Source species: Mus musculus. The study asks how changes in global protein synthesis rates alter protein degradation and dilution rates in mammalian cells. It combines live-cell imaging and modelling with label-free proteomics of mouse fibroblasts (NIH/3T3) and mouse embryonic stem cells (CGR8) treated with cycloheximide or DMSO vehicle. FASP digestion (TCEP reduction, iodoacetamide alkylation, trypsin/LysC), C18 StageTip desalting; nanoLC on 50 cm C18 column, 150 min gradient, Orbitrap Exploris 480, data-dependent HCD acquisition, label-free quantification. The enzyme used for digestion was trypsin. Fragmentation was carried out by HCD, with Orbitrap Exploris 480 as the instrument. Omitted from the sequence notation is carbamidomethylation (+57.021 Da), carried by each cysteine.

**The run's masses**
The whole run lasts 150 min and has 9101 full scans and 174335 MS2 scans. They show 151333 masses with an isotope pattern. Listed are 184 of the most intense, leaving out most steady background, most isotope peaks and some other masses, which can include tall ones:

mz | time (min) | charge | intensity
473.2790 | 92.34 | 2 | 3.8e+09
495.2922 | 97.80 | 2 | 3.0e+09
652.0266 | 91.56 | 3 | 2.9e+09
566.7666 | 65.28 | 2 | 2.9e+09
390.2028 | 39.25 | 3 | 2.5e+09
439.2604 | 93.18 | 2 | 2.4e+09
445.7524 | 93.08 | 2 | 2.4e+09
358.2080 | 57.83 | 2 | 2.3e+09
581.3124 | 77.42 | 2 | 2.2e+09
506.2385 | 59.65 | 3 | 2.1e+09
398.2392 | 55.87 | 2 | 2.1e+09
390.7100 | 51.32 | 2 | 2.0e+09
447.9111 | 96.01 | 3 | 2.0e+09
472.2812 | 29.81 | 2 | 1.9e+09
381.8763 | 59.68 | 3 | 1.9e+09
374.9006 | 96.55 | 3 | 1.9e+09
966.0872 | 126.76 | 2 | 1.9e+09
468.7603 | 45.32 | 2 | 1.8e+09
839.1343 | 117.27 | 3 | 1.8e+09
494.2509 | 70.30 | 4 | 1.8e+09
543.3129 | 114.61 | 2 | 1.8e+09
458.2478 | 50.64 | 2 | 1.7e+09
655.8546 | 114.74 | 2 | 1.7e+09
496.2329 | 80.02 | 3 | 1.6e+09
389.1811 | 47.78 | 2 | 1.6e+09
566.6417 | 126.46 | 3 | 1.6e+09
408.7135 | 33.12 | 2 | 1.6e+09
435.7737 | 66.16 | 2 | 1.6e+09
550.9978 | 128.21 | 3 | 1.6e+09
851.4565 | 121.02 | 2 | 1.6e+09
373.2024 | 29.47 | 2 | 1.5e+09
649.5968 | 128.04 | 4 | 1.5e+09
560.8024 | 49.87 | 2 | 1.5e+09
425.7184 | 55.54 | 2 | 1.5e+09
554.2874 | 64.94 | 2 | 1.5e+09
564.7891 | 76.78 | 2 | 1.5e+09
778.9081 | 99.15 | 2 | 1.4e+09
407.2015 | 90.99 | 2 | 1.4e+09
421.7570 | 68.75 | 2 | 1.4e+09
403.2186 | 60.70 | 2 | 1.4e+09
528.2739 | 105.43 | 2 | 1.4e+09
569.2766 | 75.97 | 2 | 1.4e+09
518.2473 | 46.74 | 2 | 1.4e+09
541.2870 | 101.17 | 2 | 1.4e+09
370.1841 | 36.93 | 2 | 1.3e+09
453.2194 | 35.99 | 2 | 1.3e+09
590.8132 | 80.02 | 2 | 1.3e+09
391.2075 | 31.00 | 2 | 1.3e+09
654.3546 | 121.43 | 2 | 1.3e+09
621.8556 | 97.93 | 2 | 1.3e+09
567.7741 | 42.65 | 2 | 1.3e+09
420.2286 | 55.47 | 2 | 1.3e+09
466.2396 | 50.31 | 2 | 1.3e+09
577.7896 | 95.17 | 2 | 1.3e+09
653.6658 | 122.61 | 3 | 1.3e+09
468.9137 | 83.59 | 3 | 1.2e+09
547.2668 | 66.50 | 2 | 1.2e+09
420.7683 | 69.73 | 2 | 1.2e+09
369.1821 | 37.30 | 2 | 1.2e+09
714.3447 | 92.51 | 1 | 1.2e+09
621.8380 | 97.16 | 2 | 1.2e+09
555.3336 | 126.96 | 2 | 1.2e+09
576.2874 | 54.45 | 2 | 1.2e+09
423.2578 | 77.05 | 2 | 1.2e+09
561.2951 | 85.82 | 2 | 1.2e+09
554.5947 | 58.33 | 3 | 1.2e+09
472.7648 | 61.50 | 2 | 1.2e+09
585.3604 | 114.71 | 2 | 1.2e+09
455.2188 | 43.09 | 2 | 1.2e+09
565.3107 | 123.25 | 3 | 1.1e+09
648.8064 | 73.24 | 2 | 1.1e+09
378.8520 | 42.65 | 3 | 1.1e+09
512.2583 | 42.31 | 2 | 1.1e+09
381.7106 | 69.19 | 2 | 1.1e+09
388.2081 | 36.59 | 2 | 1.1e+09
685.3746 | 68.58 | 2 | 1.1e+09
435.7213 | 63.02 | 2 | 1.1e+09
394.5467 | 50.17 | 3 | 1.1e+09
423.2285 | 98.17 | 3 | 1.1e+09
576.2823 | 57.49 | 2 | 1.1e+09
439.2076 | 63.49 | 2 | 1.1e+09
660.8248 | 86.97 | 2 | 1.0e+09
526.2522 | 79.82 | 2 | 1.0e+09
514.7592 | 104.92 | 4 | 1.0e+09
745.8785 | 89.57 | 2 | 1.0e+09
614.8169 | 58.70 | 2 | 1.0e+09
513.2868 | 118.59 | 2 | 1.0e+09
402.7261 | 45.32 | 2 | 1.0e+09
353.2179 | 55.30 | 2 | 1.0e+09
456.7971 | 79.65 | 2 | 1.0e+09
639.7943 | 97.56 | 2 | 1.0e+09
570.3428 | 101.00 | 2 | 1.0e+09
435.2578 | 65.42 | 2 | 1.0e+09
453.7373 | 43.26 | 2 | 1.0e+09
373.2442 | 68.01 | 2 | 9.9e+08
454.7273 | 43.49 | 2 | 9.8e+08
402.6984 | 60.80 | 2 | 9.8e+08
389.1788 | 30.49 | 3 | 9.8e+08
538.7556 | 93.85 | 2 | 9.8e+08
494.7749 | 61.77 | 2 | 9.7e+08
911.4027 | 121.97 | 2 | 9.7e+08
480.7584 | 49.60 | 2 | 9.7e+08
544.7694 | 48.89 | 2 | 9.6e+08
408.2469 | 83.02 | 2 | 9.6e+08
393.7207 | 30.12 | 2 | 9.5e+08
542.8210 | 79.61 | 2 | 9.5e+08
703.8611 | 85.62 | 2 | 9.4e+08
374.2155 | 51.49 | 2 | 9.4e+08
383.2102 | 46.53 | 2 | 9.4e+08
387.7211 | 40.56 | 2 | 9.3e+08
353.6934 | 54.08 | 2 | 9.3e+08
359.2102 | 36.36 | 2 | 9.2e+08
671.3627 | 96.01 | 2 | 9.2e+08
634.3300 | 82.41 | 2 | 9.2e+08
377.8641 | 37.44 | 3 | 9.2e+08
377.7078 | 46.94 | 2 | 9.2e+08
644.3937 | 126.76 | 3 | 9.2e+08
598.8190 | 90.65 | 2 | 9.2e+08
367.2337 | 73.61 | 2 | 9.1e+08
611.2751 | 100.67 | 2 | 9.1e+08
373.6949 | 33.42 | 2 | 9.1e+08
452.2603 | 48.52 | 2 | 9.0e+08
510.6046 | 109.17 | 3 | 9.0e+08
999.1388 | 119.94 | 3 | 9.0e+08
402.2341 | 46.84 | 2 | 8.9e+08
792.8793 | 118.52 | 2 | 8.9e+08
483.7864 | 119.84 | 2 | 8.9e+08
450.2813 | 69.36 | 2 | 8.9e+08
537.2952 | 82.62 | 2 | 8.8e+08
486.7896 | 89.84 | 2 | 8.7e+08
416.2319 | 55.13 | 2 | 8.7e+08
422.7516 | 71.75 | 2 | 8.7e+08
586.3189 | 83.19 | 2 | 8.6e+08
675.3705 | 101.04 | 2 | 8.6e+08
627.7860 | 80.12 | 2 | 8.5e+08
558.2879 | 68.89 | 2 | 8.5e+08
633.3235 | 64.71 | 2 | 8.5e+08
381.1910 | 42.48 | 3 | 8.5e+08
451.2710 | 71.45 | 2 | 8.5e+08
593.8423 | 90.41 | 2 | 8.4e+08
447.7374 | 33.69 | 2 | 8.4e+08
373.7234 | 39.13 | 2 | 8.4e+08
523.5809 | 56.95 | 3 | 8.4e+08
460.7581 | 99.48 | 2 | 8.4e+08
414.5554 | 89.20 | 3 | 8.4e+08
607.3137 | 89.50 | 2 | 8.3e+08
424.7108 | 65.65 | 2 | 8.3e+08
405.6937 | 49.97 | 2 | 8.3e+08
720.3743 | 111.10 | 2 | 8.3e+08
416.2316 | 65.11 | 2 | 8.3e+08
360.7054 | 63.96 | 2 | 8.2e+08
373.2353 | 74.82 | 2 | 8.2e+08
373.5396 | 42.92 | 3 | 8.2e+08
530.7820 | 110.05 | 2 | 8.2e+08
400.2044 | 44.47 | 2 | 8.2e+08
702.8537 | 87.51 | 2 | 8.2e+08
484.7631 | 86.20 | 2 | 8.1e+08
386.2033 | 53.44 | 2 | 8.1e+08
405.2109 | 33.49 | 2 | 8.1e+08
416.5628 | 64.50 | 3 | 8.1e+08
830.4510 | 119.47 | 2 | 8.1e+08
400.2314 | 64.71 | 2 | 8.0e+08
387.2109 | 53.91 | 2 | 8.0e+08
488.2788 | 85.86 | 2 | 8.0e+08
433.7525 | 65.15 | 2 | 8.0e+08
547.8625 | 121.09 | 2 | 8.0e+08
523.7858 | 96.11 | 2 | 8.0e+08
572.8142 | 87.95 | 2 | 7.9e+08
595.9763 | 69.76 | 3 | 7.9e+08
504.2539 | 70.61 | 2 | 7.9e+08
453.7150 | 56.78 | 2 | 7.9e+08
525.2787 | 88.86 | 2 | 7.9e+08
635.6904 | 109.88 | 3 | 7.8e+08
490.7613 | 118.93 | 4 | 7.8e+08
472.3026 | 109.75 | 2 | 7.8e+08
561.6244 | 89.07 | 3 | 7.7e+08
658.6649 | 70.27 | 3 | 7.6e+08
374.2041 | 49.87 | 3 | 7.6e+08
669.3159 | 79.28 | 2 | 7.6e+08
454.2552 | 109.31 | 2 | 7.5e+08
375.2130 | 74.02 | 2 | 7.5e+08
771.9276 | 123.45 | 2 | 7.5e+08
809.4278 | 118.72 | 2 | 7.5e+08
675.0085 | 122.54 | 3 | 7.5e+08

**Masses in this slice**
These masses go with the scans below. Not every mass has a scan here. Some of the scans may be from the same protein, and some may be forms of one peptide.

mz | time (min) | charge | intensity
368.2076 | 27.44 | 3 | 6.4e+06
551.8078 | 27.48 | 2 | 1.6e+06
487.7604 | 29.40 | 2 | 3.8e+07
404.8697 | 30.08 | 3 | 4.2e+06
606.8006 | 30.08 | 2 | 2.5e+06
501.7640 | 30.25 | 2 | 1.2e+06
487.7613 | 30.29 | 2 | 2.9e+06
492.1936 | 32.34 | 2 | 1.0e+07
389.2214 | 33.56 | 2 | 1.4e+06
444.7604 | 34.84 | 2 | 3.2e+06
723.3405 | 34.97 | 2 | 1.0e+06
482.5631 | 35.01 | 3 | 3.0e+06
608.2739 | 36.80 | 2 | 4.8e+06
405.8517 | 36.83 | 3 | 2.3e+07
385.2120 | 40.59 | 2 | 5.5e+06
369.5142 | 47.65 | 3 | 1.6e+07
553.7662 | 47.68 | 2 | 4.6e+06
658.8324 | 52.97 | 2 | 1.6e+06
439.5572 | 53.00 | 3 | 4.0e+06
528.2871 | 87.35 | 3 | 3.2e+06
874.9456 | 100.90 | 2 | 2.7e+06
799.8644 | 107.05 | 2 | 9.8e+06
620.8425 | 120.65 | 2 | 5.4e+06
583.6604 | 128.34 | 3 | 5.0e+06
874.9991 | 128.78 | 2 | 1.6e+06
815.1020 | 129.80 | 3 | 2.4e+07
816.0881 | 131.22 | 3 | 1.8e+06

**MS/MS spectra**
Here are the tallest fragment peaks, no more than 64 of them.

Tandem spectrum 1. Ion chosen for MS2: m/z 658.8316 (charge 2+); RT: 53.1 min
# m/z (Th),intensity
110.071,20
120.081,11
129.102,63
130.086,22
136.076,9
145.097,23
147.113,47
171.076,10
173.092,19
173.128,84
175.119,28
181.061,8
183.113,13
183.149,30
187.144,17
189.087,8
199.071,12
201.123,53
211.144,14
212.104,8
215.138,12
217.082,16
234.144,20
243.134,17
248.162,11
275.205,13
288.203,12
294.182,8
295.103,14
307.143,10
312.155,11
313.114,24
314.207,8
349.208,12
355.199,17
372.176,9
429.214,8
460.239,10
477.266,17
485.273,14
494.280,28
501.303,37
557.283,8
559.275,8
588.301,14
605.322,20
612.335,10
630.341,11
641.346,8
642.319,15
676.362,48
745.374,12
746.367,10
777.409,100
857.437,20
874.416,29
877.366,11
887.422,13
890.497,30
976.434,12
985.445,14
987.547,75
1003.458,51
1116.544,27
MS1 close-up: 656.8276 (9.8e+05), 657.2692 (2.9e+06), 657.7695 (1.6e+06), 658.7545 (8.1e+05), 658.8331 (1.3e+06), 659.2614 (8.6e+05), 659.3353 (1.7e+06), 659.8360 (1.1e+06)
Matched peaks: 147.113: y1, 275.205: y2, 501.303: y4, 630.341: y5, 745.374: y6, 874.416: y7, 1003.458: y8, 1116.544: y9, 201.123: b2, 314.207: b3, 129.102: y1-H2O, 130.086: y1-NH3, 612.335: y5-H2O, 985.445: y8-H2O, 183.113: b2-H2O, 173.128: a2, 355.199: int. PEK, 372.176: int. IEE
Best candidate: SLIEEDEPEKK (high, 99%)
From: CCAAT/enhancer-binding protein zeta (Cebpz, P53569)

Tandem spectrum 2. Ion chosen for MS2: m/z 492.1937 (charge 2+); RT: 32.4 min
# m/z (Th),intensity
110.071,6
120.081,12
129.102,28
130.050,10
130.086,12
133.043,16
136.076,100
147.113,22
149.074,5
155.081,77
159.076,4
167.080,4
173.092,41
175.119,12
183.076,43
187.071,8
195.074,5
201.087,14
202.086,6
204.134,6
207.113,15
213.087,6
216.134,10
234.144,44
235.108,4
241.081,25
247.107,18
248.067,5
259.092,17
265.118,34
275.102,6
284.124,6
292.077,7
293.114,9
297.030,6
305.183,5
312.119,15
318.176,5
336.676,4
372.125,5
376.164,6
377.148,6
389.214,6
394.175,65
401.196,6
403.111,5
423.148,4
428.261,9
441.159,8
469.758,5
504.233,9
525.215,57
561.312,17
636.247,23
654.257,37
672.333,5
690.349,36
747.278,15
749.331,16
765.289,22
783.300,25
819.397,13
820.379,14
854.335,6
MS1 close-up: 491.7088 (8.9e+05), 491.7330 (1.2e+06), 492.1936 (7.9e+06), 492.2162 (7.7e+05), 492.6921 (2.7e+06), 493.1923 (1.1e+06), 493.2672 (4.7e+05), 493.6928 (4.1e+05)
Matched peaks: 147.113: y1, 234.144: y2, 394.175: y3, 525.215: y4, 654.257: y5, 783.300: y6, 854.335: y7, 201.087: b2, 129.102: y1-H2O, 130.086: y1-NH3, 216.134: y2-H2O, 376.164: y3-H2O, 377.148: y3-NH3, 636.247: y5-H2O, 765.289: y6-H2O, 183.076: b2-H2O, 312.119: b3-H2O, 441.159: b4-H2O, 173.092: a2, 241.081: int. EE-H2O, 259.092: int. EE, 292.077: int. MC, 133.043: Imm-C(cam)
Best candidate: EAEEMCSK (high, 99%)
From: N-alpha-acetyltransferase 15, NatA auxiliary subunit (Naa15, Q80UM3)

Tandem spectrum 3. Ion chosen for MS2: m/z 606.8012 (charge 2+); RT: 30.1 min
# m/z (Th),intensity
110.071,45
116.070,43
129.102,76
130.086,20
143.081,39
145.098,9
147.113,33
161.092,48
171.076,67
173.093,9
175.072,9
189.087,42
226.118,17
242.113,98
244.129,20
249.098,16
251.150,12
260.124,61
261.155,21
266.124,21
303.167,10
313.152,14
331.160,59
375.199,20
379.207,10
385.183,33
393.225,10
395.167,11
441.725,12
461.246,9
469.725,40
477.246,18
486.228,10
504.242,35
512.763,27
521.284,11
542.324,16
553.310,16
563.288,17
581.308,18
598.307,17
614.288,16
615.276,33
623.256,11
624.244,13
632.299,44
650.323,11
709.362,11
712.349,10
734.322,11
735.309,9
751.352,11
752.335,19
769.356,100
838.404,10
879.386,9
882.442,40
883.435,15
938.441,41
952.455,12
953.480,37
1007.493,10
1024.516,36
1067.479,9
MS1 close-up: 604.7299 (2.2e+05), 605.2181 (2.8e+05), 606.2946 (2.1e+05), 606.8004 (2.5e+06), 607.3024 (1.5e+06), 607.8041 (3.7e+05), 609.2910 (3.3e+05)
Matched peaks: 147.113: y1, 261.155: y2, 375.199: y3, 504.242: y4, 632.299: y5, 769.356: y6, 385.183: y6 2+, 882.442: y7, 441.725: y7 2+, 953.480: y8, 477.246: y8 2+, 1024.516: y9, 512.763: y9 2+, 563.288: y10 2+, 189.087: b2, 260.124: b3, 331.160: b4, 581.308: b6, 709.362: b7, 838.404: b8, 952.455: b9, 129.102: y1-H2O, 130.086: y1-NH3, 244.129: y2-NH3, 486.228: y4-H2O, 614.288: y5-H2O, 615.276: y5-NH3, 751.352: y6-H2O, 752.335: y6-NH3, 1007.493: y9-NH3, 171.076: b2-H2O, 242.113: b3-H2O, 313.152: b4-H2O, 161.092: a2, 303.167: a4, 553.310: a6, 143.081: int. AA, 145.098: int. TA-CO, 173.093: int. TA, 251.150: int. LH, 266.124: int. HQ, 379.207: int. LHQ, 393.225: int. AALH, 395.167: int. HQE, 110.071: Imm-H
Best candidate: STAALHQENNK (high, 99%)
From: Filamin A-interacting protein 1-like (Filip1l, Q6P6L0)
Further peaks fit a co-eluting peptide: SSVPENHAQSR, charge 2, m/z 606.29; its peaks: 175.072: b2, 461.246: y4, 598.307: y5, 712.349: y6, 938.441: y8

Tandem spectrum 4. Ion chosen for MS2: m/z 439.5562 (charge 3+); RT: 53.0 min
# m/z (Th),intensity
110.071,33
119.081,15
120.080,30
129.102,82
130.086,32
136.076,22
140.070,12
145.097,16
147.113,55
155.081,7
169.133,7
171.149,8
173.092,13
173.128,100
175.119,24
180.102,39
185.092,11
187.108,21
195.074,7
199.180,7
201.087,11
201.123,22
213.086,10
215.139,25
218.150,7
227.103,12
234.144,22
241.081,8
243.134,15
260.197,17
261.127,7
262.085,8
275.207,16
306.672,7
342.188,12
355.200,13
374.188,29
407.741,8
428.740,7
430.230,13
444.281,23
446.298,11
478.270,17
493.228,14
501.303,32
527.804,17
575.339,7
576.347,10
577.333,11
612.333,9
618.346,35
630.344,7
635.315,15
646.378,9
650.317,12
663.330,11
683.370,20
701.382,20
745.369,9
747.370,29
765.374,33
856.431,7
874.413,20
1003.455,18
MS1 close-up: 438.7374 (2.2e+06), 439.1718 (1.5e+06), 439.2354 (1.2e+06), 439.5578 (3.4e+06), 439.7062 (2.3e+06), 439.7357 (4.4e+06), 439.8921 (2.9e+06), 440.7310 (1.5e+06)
The same neutral mass as scan 1, at another charge and at about the same time. Recurring here: scan 1's b2, y1, y2, y4, y5, y6, y7 and y8.
Matched peaks: 147.113: y1, 275.207: y2, 501.303: y4, 630.344: y5, 745.369: y6, 874.413: y7, 1003.455: y8, 201.123: b2, 129.102: y1-H2O, 130.086: y1-NH3, 612.333: y5-H2O, 306.672: y5-H2O 2+, 493.228: y8-H2O 2+, 173.128: a2
Best candidate: SLIEEDEPEKK (high, 99%)
From: CCAAT/enhancer-binding protein zeta (Cebpz, P53569)

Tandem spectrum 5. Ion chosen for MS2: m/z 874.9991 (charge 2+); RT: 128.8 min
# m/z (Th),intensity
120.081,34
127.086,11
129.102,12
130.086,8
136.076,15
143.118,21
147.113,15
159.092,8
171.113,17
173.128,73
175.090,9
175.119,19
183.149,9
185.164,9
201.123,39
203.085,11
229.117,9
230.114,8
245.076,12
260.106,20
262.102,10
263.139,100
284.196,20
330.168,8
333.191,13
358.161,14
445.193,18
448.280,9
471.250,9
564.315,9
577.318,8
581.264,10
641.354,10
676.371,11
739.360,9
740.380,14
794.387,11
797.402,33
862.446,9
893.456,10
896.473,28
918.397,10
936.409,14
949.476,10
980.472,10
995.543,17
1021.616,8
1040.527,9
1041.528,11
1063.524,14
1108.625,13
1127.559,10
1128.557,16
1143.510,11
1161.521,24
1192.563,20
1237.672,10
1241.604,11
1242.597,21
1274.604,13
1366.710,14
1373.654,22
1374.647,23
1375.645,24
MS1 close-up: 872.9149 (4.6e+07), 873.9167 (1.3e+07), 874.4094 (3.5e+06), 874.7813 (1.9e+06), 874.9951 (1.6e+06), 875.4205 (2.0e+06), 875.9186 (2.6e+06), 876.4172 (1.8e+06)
Matched peaks: 147.113: y1, 448.280: y4, 577.318: y5, 740.380: y6, 797.402: y7, 896.473: y8, 995.543: y9, 1108.625: y10, 1237.672: y11, 1366.710: y12, 171.113: b2, 284.196: b3, 641.354: b6, 129.102: y1-H2O, 130.086: y1-NH3, 143.118: a2, 358.161: int. VEE, 136.076: Imm-Y
Best candidate: VAIVEELVVGYETSLK (fairly high, 90%)
From: N-alpha-acetyltransferase 15, NatA auxiliary subunit (Naa15, Q80UM3)

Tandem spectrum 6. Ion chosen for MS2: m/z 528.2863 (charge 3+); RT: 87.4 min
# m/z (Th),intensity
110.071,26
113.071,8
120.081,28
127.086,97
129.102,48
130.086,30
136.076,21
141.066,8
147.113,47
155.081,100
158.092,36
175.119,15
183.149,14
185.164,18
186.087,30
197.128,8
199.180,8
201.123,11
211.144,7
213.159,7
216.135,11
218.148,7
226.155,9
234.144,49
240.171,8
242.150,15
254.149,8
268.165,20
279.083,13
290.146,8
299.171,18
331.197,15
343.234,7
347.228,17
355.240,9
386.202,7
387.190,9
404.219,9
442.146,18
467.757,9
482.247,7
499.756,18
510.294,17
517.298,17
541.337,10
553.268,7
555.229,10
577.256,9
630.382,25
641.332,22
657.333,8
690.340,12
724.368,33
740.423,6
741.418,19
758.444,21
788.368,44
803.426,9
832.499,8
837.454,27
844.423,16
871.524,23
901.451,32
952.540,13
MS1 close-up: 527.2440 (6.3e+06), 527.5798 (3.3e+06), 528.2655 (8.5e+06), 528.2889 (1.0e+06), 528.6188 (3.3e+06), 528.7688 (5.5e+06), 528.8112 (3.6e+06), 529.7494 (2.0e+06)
Matched peaks: 147.113: y1, 218.148: y2, 832.499: y8, 201.123: b2, 553.268: b10 2+, 129.102: y1-H2O, 130.086: y1-NH3, 952.540: y9-NH3, 110.071: Imm-H, 120.081: Imm-F
Best candidate: LSEHFHPSVALFAK (fairly high, 90%)
From: CCAAT/enhancer-binding protein zeta (Cebpz, P53569)
Further peaks fit a co-eluting peptide: GPLM(ox)MYISK, charge 2, m/z 528.27; its peaks: 155.081: b2, 234.144: y2, 268.165: b3, 347.228: y3, 510.294: y4, 641.332: y5, 788.368: y6, 901.451: y7

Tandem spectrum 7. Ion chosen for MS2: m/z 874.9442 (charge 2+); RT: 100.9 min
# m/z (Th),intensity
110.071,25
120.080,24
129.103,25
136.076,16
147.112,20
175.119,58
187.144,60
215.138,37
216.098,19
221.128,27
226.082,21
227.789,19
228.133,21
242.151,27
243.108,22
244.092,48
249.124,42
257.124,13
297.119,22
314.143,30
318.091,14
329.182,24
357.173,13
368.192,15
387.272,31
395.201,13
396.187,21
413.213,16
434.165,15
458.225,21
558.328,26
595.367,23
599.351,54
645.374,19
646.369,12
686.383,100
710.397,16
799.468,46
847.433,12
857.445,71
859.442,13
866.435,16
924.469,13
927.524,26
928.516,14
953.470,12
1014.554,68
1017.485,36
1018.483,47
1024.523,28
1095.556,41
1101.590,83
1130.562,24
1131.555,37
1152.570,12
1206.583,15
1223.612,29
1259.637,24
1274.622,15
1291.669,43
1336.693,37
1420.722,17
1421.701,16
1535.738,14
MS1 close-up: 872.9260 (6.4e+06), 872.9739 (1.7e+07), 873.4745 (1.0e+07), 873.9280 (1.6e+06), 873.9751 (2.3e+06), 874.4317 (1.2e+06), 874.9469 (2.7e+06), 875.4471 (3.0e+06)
Matched peaks: 175.119: y1, 387.272: y3, 599.351: y5, 686.383: y6, 799.468: y7, 927.524: y8, 1014.554: y9, 1101.590: y10, 1291.669: y11, 215.138: b2, 329.182: b3, 458.225: b4, 187.144: a2, 866.435: parent-NH3 2+, 434.165: int. NEW(kyn)
Best candidate: TLNEW(kyn)SSQISPDLVR (fairly high, 90%)
From: Glutamate--cysteine ligase regulatory subunit (Gclm, O09172)

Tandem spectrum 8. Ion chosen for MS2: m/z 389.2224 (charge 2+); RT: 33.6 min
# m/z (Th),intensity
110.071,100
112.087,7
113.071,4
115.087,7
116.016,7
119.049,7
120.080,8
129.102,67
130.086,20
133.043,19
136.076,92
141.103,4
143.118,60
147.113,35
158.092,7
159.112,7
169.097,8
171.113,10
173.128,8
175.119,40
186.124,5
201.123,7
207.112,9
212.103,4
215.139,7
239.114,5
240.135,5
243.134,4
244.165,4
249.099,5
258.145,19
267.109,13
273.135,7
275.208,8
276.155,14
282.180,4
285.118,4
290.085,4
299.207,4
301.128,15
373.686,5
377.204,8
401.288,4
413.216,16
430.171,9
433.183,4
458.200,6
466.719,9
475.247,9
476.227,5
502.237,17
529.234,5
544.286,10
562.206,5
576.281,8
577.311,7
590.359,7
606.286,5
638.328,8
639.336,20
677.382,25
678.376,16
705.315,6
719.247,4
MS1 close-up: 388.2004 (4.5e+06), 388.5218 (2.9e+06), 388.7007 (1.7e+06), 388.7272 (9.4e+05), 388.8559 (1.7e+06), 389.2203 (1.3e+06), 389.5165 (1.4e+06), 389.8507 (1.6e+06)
Matched peaks: 147.113: y1, 276.155: y2, 377.204: y3, 577.311: y5, 678.376: y6, 201.123: b2, 129.102: y1-H2O, 130.086: y1-NH3, 258.145: y2-H2O, 173.128: a2
Best candidate: VTTVTEK (high, 98%)
From: Filamin A-interacting protein 1-like (Filip1l, Q6P6L0)
Further peaks fit a co-eluting peptide: KGICEYHEK, charge 3, m/z 388.52; its peaks: 186.124: b2, 299.207: b3, 413.216: y3, 576.281: y4, 705.315: y5

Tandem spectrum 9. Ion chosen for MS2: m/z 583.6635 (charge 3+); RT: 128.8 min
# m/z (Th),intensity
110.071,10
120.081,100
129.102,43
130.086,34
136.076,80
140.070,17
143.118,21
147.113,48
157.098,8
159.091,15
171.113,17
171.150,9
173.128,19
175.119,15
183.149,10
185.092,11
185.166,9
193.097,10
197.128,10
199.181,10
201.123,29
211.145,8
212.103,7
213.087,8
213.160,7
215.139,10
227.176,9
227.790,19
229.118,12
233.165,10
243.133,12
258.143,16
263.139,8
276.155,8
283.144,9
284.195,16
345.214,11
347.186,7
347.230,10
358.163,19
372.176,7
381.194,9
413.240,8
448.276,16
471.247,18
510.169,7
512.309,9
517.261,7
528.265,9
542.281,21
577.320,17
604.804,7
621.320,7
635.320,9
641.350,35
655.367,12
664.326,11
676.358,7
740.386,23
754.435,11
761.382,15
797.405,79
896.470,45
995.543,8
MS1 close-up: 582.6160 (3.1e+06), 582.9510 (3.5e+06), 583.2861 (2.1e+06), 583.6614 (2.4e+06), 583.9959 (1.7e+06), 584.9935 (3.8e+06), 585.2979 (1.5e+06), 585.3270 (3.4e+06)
The same neutral mass as scan 5, in a different charge state and at about the same time. Recurring here: scan 5's b6, y1, y4, y5, y6, y7, y8 and y9.
Matched peaks: 147.113: y1, 347.230: y3, 448.276: y4, 577.320: y5, 740.386: y6, 797.405: y7, 896.470: y8, 995.543: y9, 171.113: b2, 284.195: b3, 512.309: b5, 641.350: b6, 754.435: b7, 129.102: y1-H2O, 130.086: y1-NH3, 143.118: a2, 157.098: int. VG, 173.128: int. SL-CO, 185.166: int. IV-CO, 201.123: int. SL, 213.160: int. IV, 215.139: int. EL-CO, 229.118: int. VE, 243.133: int. EL, 358.163: int. VEE, 372.176: int. EEL, 413.240: int. AIVE, 471.247: int. IVEE, 136.076: Imm-Y
Best candidate: VAIVEELVVGYETSLK (high, 99%)
From: N-alpha-acetyltransferase 15, NatA auxiliary subunit (Naa15, Q80UM3)

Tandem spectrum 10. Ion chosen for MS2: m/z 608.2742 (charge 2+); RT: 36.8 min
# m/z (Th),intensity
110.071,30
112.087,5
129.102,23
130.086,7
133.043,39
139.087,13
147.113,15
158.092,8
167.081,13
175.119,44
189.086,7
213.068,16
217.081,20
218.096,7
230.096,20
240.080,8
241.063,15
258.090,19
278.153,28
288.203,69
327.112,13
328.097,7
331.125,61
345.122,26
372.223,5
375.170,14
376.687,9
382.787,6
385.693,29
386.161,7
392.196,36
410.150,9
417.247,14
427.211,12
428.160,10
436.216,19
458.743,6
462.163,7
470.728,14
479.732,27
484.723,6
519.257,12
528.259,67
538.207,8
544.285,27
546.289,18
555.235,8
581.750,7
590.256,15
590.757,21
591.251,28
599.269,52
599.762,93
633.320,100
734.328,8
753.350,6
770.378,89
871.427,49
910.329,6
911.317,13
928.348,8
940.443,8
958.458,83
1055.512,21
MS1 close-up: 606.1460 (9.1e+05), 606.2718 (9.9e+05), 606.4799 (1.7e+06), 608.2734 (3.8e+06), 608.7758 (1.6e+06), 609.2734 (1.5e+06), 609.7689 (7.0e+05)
Matched peaks: 175.119: y1, 288.203: y2, 417.247: y3, 546.289: y4, 633.320: y5, 770.378: y6, 385.693: y6 2+, 871.427: y7, 436.216: y7 2+, 958.458: y8, 479.732: y8 2+, 1055.512: y9, 528.259: y9 2+, 258.090: b2, 345.122: b3, 928.348: b8, 158.092: y1-NH3, 753.350: y6-NH3, 376.687: y6-H2O 2+, 427.211: y7-H2O 2+, 940.443: y8-H2O, 470.728: y8-H2O 2+, 519.257: y9-H2O 2+, 240.080: b2-H2O, 327.112: b3-H2O, 428.160: b4-H2O, 910.329: b8-H2O, 133.043: a1, 230.096: a2, 599.269: parent-H2O 2+, 599.762: parent-NH3 2+, 189.086: int. ST, 217.081: int. SE, 110.071: Imm-H, 112.087: Imm-R-NH3
Best candidate: CPSTHSEELR (high, 99%)
From: Glutamate--cysteine ligase regulatory subunit (Gclm, O09172)

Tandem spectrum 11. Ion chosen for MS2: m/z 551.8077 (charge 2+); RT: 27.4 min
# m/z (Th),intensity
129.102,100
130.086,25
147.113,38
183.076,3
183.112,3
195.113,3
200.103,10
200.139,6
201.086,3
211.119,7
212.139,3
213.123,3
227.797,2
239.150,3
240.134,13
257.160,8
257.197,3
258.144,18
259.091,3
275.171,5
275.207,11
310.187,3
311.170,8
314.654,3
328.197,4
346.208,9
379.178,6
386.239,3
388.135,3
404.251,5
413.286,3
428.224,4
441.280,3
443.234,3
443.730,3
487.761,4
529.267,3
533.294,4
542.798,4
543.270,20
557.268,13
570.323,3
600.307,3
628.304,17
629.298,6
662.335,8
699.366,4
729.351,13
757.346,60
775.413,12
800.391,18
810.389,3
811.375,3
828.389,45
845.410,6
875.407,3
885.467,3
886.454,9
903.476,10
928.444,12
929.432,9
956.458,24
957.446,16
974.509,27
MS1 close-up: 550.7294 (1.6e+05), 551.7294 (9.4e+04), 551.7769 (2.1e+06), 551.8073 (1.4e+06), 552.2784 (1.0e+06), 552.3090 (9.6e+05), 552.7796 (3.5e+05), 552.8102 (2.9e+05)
Matched peaks: 147.113: y1, 275.207: y2, 404.251: y3, 533.294: y4, 662.335: y5, 775.413: y6, 903.476: y7, 974.509: y8, 487.761: y8 2+, 200.139: b2, 328.197: b3, 441.280: b4, 570.323: b5, 699.366: b6, 129.102: y1-H2O, 130.086: y1-NH3, 257.197: y2-H2O, 386.239: y3-H2O, 258.144: y4-H2O 2+, 885.467: y7-H2O, 886.454: y7-NH3, 443.234: y7-H2O 2+, 443.730: y7-NH3 2+, 183.112: b2-NH3, 310.187: b3-H2O, 311.170: b3-NH3, 212.139: b4-H2O 2+, 811.375: b7-NH3, 413.286: a4, 542.798: parent-H2O 2+, 388.135: int. EEE
Best candidate: KAQIEEEKK (high, 99%)
From: N-alpha-acetyltransferase 15, NatA auxiliary subunit (Naa15, Q80UM3)
Further peaks fit a co-eluting peptide: ARAEEAEAQK, charge 2, m/z 551.78; its peaks: 275.171: y2, 346.208: y3, 428.224: b4, 557.268: b5, 628.304: b6, 757.346: b7, 875.407: y8

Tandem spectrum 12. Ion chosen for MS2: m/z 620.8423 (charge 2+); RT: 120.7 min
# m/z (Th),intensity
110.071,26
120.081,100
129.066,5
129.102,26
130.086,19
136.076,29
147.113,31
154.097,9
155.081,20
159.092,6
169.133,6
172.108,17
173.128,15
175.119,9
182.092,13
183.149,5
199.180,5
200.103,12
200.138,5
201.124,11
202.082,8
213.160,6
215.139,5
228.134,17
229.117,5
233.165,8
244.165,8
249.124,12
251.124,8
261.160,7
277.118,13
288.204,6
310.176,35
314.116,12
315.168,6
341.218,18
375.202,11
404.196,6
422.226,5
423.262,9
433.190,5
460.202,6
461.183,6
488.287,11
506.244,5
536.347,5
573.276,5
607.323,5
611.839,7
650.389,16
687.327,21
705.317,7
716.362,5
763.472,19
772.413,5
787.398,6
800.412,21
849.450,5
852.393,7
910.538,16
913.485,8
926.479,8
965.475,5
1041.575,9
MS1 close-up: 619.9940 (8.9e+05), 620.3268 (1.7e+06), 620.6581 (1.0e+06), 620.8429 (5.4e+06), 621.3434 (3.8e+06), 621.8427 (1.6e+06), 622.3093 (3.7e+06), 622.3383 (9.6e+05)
Matched peaks: 147.113: y1, 310.176: y2, 423.262: y3, 536.347: y4, 650.389: y5, 763.472: y6, 910.538: y7, 1041.575: y8, 200.103: b2, 129.102: y1-H2O, 130.086: y1-NH3, 182.092: b2-H2O, 314.116: b3-NH3, 460.202: b4-H2O, 461.183: b4-NH3, 687.327: b6-H2O, 800.412: b7-H2O, 913.485: b8-H2O, 172.108: a2, 611.839: parent-H2O 2+, 200.138: int. LN-CO, 228.134: int. LN, 233.165: int. FL-CO, 261.160: int. FL, 341.218: int. LNL, 375.202: int. FLN, 488.287: int. FLNL, 506.244: int. MFLN, 120.081: Imm-F, 136.076: Imm-Y
Best candidate: QAMFLNLIYK (high, 99%)
From: CCAAT/enhancer-binding protein zeta (Cebpz, P53569)

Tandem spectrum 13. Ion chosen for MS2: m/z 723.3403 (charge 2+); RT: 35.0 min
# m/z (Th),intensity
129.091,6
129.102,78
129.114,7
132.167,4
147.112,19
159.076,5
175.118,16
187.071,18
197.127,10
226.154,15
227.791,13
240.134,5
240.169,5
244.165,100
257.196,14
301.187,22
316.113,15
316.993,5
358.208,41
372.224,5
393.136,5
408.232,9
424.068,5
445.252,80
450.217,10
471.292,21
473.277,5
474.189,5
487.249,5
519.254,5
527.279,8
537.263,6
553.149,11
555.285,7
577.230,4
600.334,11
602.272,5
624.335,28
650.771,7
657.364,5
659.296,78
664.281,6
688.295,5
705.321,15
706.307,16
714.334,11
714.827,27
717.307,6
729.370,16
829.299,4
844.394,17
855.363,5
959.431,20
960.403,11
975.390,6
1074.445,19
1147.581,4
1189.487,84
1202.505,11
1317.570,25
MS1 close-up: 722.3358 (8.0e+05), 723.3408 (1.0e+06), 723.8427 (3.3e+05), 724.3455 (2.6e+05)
Matched peaks: 147.112: y1, 244.165: y2, 301.187: y3, 358.208: y4, 471.292: y5, 600.334: y6, 729.370: y7, 844.394: y8, 959.431: y9, 1074.445: y10, 1189.487: y11, 1317.570: y12, 659.296: y12 2+, 257.196: b2, 372.224: b3, 487.249: b4, 602.272: b5, 717.307: b6, 975.390: b8, 1202.505: b11, 129.102: y1-H2O, 226.154: y2-H2O, 650.771: y12-NH3 2+, 240.169: b2-NH3, 714.334: parent-H2O 2+, 714.827: parent-NH3 2+
Best candidate: KKDDDDEEIGGPK (high, 99%)
From: N-alpha-acetyltransferase 15, NatA auxiliary subunit (Naa15, Q80UM3)

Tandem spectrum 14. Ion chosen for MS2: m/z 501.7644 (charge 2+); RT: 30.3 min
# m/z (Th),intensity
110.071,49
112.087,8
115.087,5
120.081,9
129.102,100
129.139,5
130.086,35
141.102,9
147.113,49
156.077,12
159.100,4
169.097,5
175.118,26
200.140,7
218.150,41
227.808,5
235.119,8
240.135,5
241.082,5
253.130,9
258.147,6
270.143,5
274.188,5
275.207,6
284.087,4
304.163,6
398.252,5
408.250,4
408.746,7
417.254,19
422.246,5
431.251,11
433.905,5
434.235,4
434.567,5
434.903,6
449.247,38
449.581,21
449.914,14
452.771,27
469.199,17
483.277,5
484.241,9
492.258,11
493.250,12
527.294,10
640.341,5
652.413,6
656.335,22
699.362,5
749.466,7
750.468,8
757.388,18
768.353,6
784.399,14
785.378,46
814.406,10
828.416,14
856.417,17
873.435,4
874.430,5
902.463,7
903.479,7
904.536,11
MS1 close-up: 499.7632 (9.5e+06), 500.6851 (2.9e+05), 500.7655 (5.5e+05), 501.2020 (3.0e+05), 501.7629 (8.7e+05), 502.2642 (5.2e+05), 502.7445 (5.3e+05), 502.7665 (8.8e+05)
Matched peaks: 147.113: y1, 218.150: y2, 398.252: b3, 527.294: b4, 656.335: b5, 785.378: b6, 856.417: b7, 129.102: y1-H2O, 130.086: y1-NH3, 200.140: y2-H2O, 828.416: y7-H2O, 768.353: b6-NH3, 757.388: a6, 493.250: parent-NH3 2+, 112.087: Imm-R-NH3
Best candidate: RLQEEEAK (fairly high, 95%)
From: Filamin A-interacting protein 1-like (Filip1l, Q6P6L0)

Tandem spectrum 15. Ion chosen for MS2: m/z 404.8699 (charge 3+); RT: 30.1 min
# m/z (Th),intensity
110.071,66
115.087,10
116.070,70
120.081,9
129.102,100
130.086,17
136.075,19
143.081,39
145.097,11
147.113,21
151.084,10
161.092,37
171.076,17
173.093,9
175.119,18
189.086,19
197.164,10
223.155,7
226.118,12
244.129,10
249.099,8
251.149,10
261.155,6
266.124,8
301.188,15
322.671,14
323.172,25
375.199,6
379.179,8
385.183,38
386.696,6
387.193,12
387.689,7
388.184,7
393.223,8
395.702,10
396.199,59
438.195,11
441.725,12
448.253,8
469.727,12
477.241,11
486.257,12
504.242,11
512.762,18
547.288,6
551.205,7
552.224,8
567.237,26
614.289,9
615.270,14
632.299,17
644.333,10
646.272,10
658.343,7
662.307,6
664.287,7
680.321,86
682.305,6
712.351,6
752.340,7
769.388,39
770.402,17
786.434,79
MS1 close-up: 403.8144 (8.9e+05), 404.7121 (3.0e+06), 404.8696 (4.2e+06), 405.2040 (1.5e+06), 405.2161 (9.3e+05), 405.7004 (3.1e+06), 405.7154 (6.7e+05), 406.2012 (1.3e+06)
The same neutral mass as scan 3, at another charge and at about the same time. Recurring here: scan 3's y2, y3, y4, y5, y6 2+, y7 2+, y8 2+ and y9 2+.
Matched peaks: 147.113: y1, 261.155: y2, 375.199: y3, 504.242: y4, 632.299: y5, 385.183: y6 2+, 441.725: y7 2+, 477.241: y8 2+, 512.762: y9 2+, 189.086: b2, 129.102: y1-H2O, 130.086: y1-NH3, 244.129: y2-NH3, 614.289: y5-H2O, 615.270: y5-NH3, 752.340: y6-NH3, 171.076: b2-H2O, 161.092: a2, 393.223: int. AALH, 110.071: Imm-H
Best candidate: STAALHQENNK (high, 99%)
From: Filamin A-interacting protein 1-like (Filip1l, Q6P6L0)

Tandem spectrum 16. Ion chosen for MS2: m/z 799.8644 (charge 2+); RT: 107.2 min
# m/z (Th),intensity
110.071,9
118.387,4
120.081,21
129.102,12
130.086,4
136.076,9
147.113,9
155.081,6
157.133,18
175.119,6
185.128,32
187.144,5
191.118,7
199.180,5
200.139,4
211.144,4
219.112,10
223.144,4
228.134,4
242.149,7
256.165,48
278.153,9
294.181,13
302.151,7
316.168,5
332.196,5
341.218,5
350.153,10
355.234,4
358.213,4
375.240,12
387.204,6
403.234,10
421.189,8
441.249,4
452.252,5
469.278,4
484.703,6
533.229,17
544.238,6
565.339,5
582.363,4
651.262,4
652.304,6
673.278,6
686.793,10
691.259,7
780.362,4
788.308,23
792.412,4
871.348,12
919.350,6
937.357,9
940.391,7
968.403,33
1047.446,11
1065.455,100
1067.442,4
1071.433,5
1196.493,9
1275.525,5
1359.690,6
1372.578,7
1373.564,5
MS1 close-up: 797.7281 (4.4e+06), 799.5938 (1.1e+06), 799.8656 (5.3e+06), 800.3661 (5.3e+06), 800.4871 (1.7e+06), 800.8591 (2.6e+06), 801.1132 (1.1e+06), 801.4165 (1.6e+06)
Matched peaks: 147.113: y1, 278.153: y2, 651.262: y5, 871.348: y7, 968.403: y8, 484.703: y8 2+, 1065.455: y9, 533.229: y9 2+, 1196.493: y10, 185.128: b2, 256.165: b3, 403.234: b4, 129.102: y1-H2O, 130.086: y1-NH3, 1047.446: y9-H2O, 157.133: a2, 375.240: a4, 155.081: int. PG, 191.118: int. AF-CO, 219.112: int. AF, 332.196: int. LAF, 350.153: int. AFM, 544.238: int. PPGYE, 673.278: int. PPGYEE, 691.259: int. PGYEED, 120.081: Imm-F, 136.076: Imm-Y
Best candidate: ALAFMPPGYEEDMK (high, 99%)
From: N-alpha-acetyltransferase 15, NatA auxiliary subunit (Naa15, Q80UM3)

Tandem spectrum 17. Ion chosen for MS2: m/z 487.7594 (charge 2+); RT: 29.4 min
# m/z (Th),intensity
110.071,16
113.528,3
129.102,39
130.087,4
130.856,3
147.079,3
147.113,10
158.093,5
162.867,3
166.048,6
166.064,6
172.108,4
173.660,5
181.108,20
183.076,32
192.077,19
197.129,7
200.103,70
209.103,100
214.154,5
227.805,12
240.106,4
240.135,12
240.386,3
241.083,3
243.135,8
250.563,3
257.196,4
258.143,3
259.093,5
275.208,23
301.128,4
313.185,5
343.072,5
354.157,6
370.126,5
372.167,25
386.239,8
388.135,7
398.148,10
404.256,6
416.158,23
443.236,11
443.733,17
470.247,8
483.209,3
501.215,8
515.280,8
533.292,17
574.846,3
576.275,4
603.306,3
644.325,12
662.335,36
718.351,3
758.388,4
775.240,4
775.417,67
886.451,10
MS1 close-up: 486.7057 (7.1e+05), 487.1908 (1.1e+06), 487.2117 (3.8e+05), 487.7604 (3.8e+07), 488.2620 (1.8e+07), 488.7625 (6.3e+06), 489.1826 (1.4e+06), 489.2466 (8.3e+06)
Matched peaks: 147.113: y1, 275.208: y2, 533.292: y4, 662.335: y5, 775.417: y6, 200.103: b2, 313.185: b3, 129.102: y1-H2O, 130.087: y1-NH3, 257.196: y2-H2O, 386.239: y3-H2O, 515.280: y4-H2O, 258.143: y4-H2O 2+, 644.325: y5-H2O, 758.388: y6-NH3, 886.451: y7-NH3, 443.236: y7-H2O 2+, 443.733: y7-NH3 2+, 183.076: b2-NH3, 172.108: a2, 241.083: int. EE-H2O, 243.135: int. IE, 259.093: int. EE, 370.126: int. EEE-H2O, 388.135: int. EEE, 501.215: int. IEEE
Best candidate: AQIEEEKK (low, 50%) or AQLEEEKK (low, 50%)
These differ only by I and L, which have the same mass.
From: N-alpha-acetyltransferase 15, NatA auxiliary subunit (Naa15, Q80UM3) (or a close relative)

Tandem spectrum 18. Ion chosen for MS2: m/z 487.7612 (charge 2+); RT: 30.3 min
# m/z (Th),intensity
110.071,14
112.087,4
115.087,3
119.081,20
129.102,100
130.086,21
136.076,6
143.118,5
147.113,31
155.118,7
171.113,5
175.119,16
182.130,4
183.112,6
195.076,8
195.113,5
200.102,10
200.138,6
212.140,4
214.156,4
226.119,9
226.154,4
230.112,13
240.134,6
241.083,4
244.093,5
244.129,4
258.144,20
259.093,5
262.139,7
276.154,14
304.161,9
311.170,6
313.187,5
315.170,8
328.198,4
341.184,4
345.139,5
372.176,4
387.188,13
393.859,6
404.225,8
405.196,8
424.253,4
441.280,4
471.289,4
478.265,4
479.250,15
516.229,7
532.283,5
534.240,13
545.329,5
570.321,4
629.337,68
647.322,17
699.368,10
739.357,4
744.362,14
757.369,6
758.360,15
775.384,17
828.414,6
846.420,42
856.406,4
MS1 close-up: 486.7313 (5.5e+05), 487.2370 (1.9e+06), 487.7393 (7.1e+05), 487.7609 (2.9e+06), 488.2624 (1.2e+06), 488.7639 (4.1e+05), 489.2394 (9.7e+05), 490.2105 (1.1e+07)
Against scan 11, this peptide measures about 128.09 Da lighter. Recurring here: that scan's b2, b3, b4, b5, b6 and y1. Moved by the same mass: that scan's y3 to 276.154 (y2 here), y4 to 405.196 (y3 here), y5 to 534.240 (y4 here), y6 to 647.322 (y5 here), y7 to 775.384 (y6 here).
Matched peaks: 147.113: y1, 276.154: y2, 405.196: y3, 534.240: y4, 647.322: y5, 775.384: y6, 846.420: y7, 200.138: b2, 328.198: b3, 441.280: b4, 570.321: b5, 699.368: b6, 828.414: b7, 129.102: y1-H2O, 130.086: y1-NH3, 258.144: y2-H2O, 387.188: y3-H2O, 516.229: y4-H2O, 757.369: y6-H2O, 758.360: y6-NH3, 182.130: b2-H2O, 183.112: b2-NH3, 311.170: b3-NH3, 424.253: b4-NH3, 212.140: b4-H2O 2+, 341.184: b6-H2O 2+, 479.250: parent-NH3 2+, 200.102: int. AQ, 241.083: int. EE-H2O, 259.093: int. EE, 313.187: int. AQI, 372.176: int. IEE
Best candidate: KAQIEEEK (high, 99%)
From: N-alpha-acetyltransferase 15, NatA auxiliary subunit (Naa15, Q80UM3)
Further peaks fit a co-eluting peptide: TQDPQTAGR, charge 2, m/z 487.24; its peaks: 175.119: y1, 230.112: b2, 345.139: b3, 404.225: y4, 532.283: y5, 629.337: y6, 744.362: y7

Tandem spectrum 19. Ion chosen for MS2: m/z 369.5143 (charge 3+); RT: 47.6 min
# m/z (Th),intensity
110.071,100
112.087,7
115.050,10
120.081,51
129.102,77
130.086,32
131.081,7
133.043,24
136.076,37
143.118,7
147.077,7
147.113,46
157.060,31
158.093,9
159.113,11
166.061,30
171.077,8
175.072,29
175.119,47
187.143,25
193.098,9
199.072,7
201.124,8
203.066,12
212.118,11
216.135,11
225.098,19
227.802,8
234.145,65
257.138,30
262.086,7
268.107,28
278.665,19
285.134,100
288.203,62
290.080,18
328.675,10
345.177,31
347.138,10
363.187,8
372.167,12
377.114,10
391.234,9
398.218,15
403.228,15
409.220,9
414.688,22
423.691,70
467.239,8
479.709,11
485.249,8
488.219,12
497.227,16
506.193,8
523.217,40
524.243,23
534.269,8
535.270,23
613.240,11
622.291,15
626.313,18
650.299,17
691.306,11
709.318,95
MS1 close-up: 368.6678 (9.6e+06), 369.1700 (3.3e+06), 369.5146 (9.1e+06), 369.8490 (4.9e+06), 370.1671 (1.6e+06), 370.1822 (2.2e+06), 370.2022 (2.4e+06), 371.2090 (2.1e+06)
Matched peaks: 147.113: y1, 234.145: y2, 363.187: y3, 523.217: y4, 622.291: y5, 709.318: y6, 423.691: y7 2+, 497.227: y8 2+, 398.218: b3, 485.249: b4, 129.102: y1-H2O, 130.086: y1-NH3, 216.135: y2-H2O, 345.177: y3-H2O, 506.193: y4-NH3, 691.306: y6-H2O, 414.688: y7-H2O 2+, 488.219: y8-H2O 2+, 467.239: b4-H2O, 225.098: int. HS, 257.138: int. FH-CO, 262.086: int. CE-CO, 285.134: int. FH, 290.080: int. CE, 347.138: int. SVC, 372.167: int. FHS, 377.114: int. CES, 110.071: Imm-H, 120.081: Imm-F, 133.043: Imm-C(cam)
Best candidate: LFHSVCESK (high, 99%)
From: N-alpha-acetyltransferase 15, NatA auxiliary subunit (Naa15, Q80UM3)

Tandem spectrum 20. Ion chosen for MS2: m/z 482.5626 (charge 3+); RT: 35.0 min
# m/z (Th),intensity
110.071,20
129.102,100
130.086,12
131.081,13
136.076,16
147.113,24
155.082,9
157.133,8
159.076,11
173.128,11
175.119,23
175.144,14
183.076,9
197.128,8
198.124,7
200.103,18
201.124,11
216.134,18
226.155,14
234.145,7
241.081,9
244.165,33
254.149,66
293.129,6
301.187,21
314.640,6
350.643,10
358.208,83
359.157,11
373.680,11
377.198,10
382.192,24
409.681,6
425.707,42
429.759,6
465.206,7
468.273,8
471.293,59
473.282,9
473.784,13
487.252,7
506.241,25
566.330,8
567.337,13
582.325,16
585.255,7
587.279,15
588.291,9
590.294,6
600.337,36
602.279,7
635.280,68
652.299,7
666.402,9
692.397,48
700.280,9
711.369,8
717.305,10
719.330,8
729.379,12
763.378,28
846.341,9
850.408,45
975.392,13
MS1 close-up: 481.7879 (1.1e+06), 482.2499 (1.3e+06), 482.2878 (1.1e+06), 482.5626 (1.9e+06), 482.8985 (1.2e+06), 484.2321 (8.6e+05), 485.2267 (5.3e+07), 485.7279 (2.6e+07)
The same neutral mass as scan 13, in a different charge state and at about the same time. Recurring here: that scan's b8, y1, y2, y3, y4, y5, y6 and y7.
Matched peaks: 147.113: y1, 244.165: y2, 301.187: y3, 358.208: y4, 471.293: y5, 600.337: y6, 729.379: y7, 129.102: b2 2+, 487.252: b4, 602.279: b5, 717.305: b6, 359.157: b6 2+, 846.341: b7, 975.392: b8, 130.086: y1-NH3, 226.155: y2-H2O, 582.325: y6-H2O, 711.369: y7-H2O, 585.255: b5-NH3, 293.129: b5-NH3 2+, 700.280: b6-NH3, 350.643: b6-NH3 2+, 155.082: int. GP
Best candidate: KKDDDDEEIGGPK (high, 99%)
From: N-alpha-acetyltransferase 15, NatA auxiliary subunit (Naa15, Q80UM3)

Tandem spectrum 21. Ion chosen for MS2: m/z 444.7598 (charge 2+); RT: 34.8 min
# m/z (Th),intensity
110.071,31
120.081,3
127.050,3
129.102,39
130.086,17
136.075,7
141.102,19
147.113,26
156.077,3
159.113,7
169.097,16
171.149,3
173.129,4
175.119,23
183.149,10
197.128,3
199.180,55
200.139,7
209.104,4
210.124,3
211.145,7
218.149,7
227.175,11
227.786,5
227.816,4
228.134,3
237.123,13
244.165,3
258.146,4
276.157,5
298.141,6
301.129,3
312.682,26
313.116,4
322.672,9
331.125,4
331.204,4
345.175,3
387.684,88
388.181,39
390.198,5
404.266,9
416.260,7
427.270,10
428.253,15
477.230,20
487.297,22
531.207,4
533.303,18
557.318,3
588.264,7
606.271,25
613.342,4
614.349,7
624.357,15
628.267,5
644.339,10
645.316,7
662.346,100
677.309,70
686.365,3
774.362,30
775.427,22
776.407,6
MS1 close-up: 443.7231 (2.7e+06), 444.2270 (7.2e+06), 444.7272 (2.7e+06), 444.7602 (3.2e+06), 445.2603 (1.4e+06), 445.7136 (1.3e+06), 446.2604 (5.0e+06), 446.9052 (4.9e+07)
Matched peaks: 175.119: y1, 404.266: y3, 533.303: y4, 662.346: y5, 775.427: y6, 227.175: b2, 258.146: y4-H2O 2+, 644.339: y5-H2O, 645.316: y5-NH3, 322.672: y5-H2O 2+, 199.180: a2
Best candidate: LIEETKR (fairly high, 95%)
From: Filamin A-interacting protein 1-like (Filip1l, Q6P6L0)

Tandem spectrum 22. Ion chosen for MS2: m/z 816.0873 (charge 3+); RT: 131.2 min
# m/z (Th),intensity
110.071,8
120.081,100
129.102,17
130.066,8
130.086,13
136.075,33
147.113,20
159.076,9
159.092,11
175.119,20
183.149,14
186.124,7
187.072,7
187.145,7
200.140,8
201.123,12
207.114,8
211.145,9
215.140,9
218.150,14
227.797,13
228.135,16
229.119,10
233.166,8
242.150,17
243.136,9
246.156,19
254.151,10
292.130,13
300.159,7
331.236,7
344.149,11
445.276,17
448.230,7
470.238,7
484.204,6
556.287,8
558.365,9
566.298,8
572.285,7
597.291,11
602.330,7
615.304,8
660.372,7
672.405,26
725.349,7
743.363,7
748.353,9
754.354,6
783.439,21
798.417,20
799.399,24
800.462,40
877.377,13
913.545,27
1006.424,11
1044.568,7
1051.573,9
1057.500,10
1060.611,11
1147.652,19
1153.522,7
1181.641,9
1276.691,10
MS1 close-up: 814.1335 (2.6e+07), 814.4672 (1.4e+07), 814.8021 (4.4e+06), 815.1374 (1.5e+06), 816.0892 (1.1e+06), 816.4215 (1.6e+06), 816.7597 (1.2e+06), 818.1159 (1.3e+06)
Matched peaks: 147.113: y1, 218.150: y2, 331.236: y3, 445.276: y4, 558.365: y5, 672.405: y6, 800.462: y7, 913.545: y8, 1060.611: y9, 1147.652: y10, 1276.691: y11, 159.076: b2, 615.304: b6, 743.363: b7, 1057.500: b10, 129.102: y1-H2O, 130.086: y1-NH3, 200.140: y2-H2O, 201.123: y2-NH3, 783.439: y7-NH3, 254.151: b3-H2O, 484.204: b5-H2O, 597.291: b6-H2O, 725.349: b7-H2O, 1153.522: b11-NH3, 187.072: int. GE, 187.145: int. TI-CO, 215.140: int. TI, 228.135: int. NL, 229.119: int. ID, 242.150: int. LQ, 243.136: int. EL, 470.238: int. QNLN, 120.081: Imm-F
Best candidate: GTIDDLQQGELESFIQNLNLAK (high, 99%)
From: CCAAT/enhancer-binding protein zeta (Cebpz, P53569)

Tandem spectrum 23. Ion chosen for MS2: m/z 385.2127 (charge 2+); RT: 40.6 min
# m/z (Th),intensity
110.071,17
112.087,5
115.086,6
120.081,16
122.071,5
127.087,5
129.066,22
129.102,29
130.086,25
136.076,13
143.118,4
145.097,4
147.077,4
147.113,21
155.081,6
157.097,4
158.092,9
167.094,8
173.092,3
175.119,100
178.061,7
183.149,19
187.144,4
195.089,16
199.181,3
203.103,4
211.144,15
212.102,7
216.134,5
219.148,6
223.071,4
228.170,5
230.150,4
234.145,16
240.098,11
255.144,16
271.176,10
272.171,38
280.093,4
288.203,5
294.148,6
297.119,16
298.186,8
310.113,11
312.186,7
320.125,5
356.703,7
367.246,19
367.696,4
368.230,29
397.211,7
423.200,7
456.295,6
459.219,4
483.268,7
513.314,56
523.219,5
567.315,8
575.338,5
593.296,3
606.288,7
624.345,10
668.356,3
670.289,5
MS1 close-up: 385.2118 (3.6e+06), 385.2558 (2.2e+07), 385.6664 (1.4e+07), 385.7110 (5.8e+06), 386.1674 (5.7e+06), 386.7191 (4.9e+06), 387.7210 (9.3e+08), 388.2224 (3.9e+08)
Matched peaks: 147.113: y1, 234.145: y2, 575.338: y5, 356.703: y6 2+, 195.089: b2, 310.113: b3, 423.200: b4, 212.102: b4 2+, 129.102: y1-H2O, 130.086: y1-NH3, 216.134: y2-H2O, 167.094: a2, 110.071: Imm-H
Best candidate: GHDLLSK (high, 99%)
From: Filamin A-interacting protein 1-like (Filip1l, Q6P6L0)

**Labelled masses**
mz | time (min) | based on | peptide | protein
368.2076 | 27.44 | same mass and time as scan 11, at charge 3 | KAQIEEEKK | Naa15
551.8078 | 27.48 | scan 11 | KAQIEEEKK | Naa15
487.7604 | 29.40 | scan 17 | AQIEEEKK (I or L uncertain) | Naa15 (or a close relative)
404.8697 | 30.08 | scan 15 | STAALHQENNK | Filip1l
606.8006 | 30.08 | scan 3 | STAALHQENNK | Filip1l
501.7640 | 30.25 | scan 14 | RLQEEEAK | Filip1l
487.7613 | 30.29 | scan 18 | KAQIEEEK | Naa15
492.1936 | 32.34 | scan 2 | EAEEMCSK | Naa15
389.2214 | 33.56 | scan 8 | VTTVTEK | Filip1l
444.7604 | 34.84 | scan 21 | LIEETKR | Filip1l
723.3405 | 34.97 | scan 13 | KKDDDDEEIGGPK | Naa15
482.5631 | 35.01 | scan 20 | KKDDDDEEIGGPK | Naa15
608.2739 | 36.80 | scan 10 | CPSTHSEELR | Gclm
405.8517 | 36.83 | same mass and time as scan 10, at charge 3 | CPSTHSEELR | Gclm
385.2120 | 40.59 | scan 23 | GHDLLSK | Filip1l
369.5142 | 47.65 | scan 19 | LFHSVCESK | Naa15
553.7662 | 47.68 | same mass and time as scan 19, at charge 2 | LFHSVCESK | Naa15
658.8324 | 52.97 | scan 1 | SLIEEDEPEKK | Cebpz
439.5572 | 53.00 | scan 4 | SLIEEDEPEKK | Cebpz
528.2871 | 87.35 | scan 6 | LSEHFHPSVALFAK | Cebpz
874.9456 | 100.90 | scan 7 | TLNEW(kyn)SSQISPDLVR | Gclm
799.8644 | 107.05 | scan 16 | ALAFMPPGYEEDMK | Naa15
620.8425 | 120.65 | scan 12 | QAMFLNLIYK | Cebpz
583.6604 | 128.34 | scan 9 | VAIVEELVVGYETSLK | Naa15
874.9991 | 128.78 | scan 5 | VAIVEELVVGYETSLK | Naa15
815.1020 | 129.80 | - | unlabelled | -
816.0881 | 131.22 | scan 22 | GTIDDLQQGELESFIQNLNLAK | Cebpz

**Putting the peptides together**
- Scans 1, 4, 6, 12 and 22: 4 peptides of CCAAT/enhancer-binding protein zeta (Cebpz, P53569). These scans cover residues 74-95, 99-109, 563-572 and 720-733 of its 1052 residues.
- Scans 2, 5, 9, 11, 13, 16, 17, 18, 19 and 20: 8 peptides of N-alpha-acetyltransferase 15, NatA auxiliary subunit (Naa15, Q80UM3). These scans cover residues 339-354, 460-467, 605-613, 627-639, 715-723 and 834-847 of its 865 residues. 1 of the peptides could also come from a close relative.
- Scans 3, 8, 14, 15, 21 and 23: 5 peptides of Filamin A-interacting protein 1-like (Filip1l, Q6P6L0). These scans cover residues 530-543, 576-582, 612-622 and 702-709 of its 1131 residues.
- Scans 7 and 10: 2 peptides of Glutamate--cysteine ligase regulatory subunit (Gclm, O09172). These scans cover residues 35-44 and 50-64 of its 274 residues.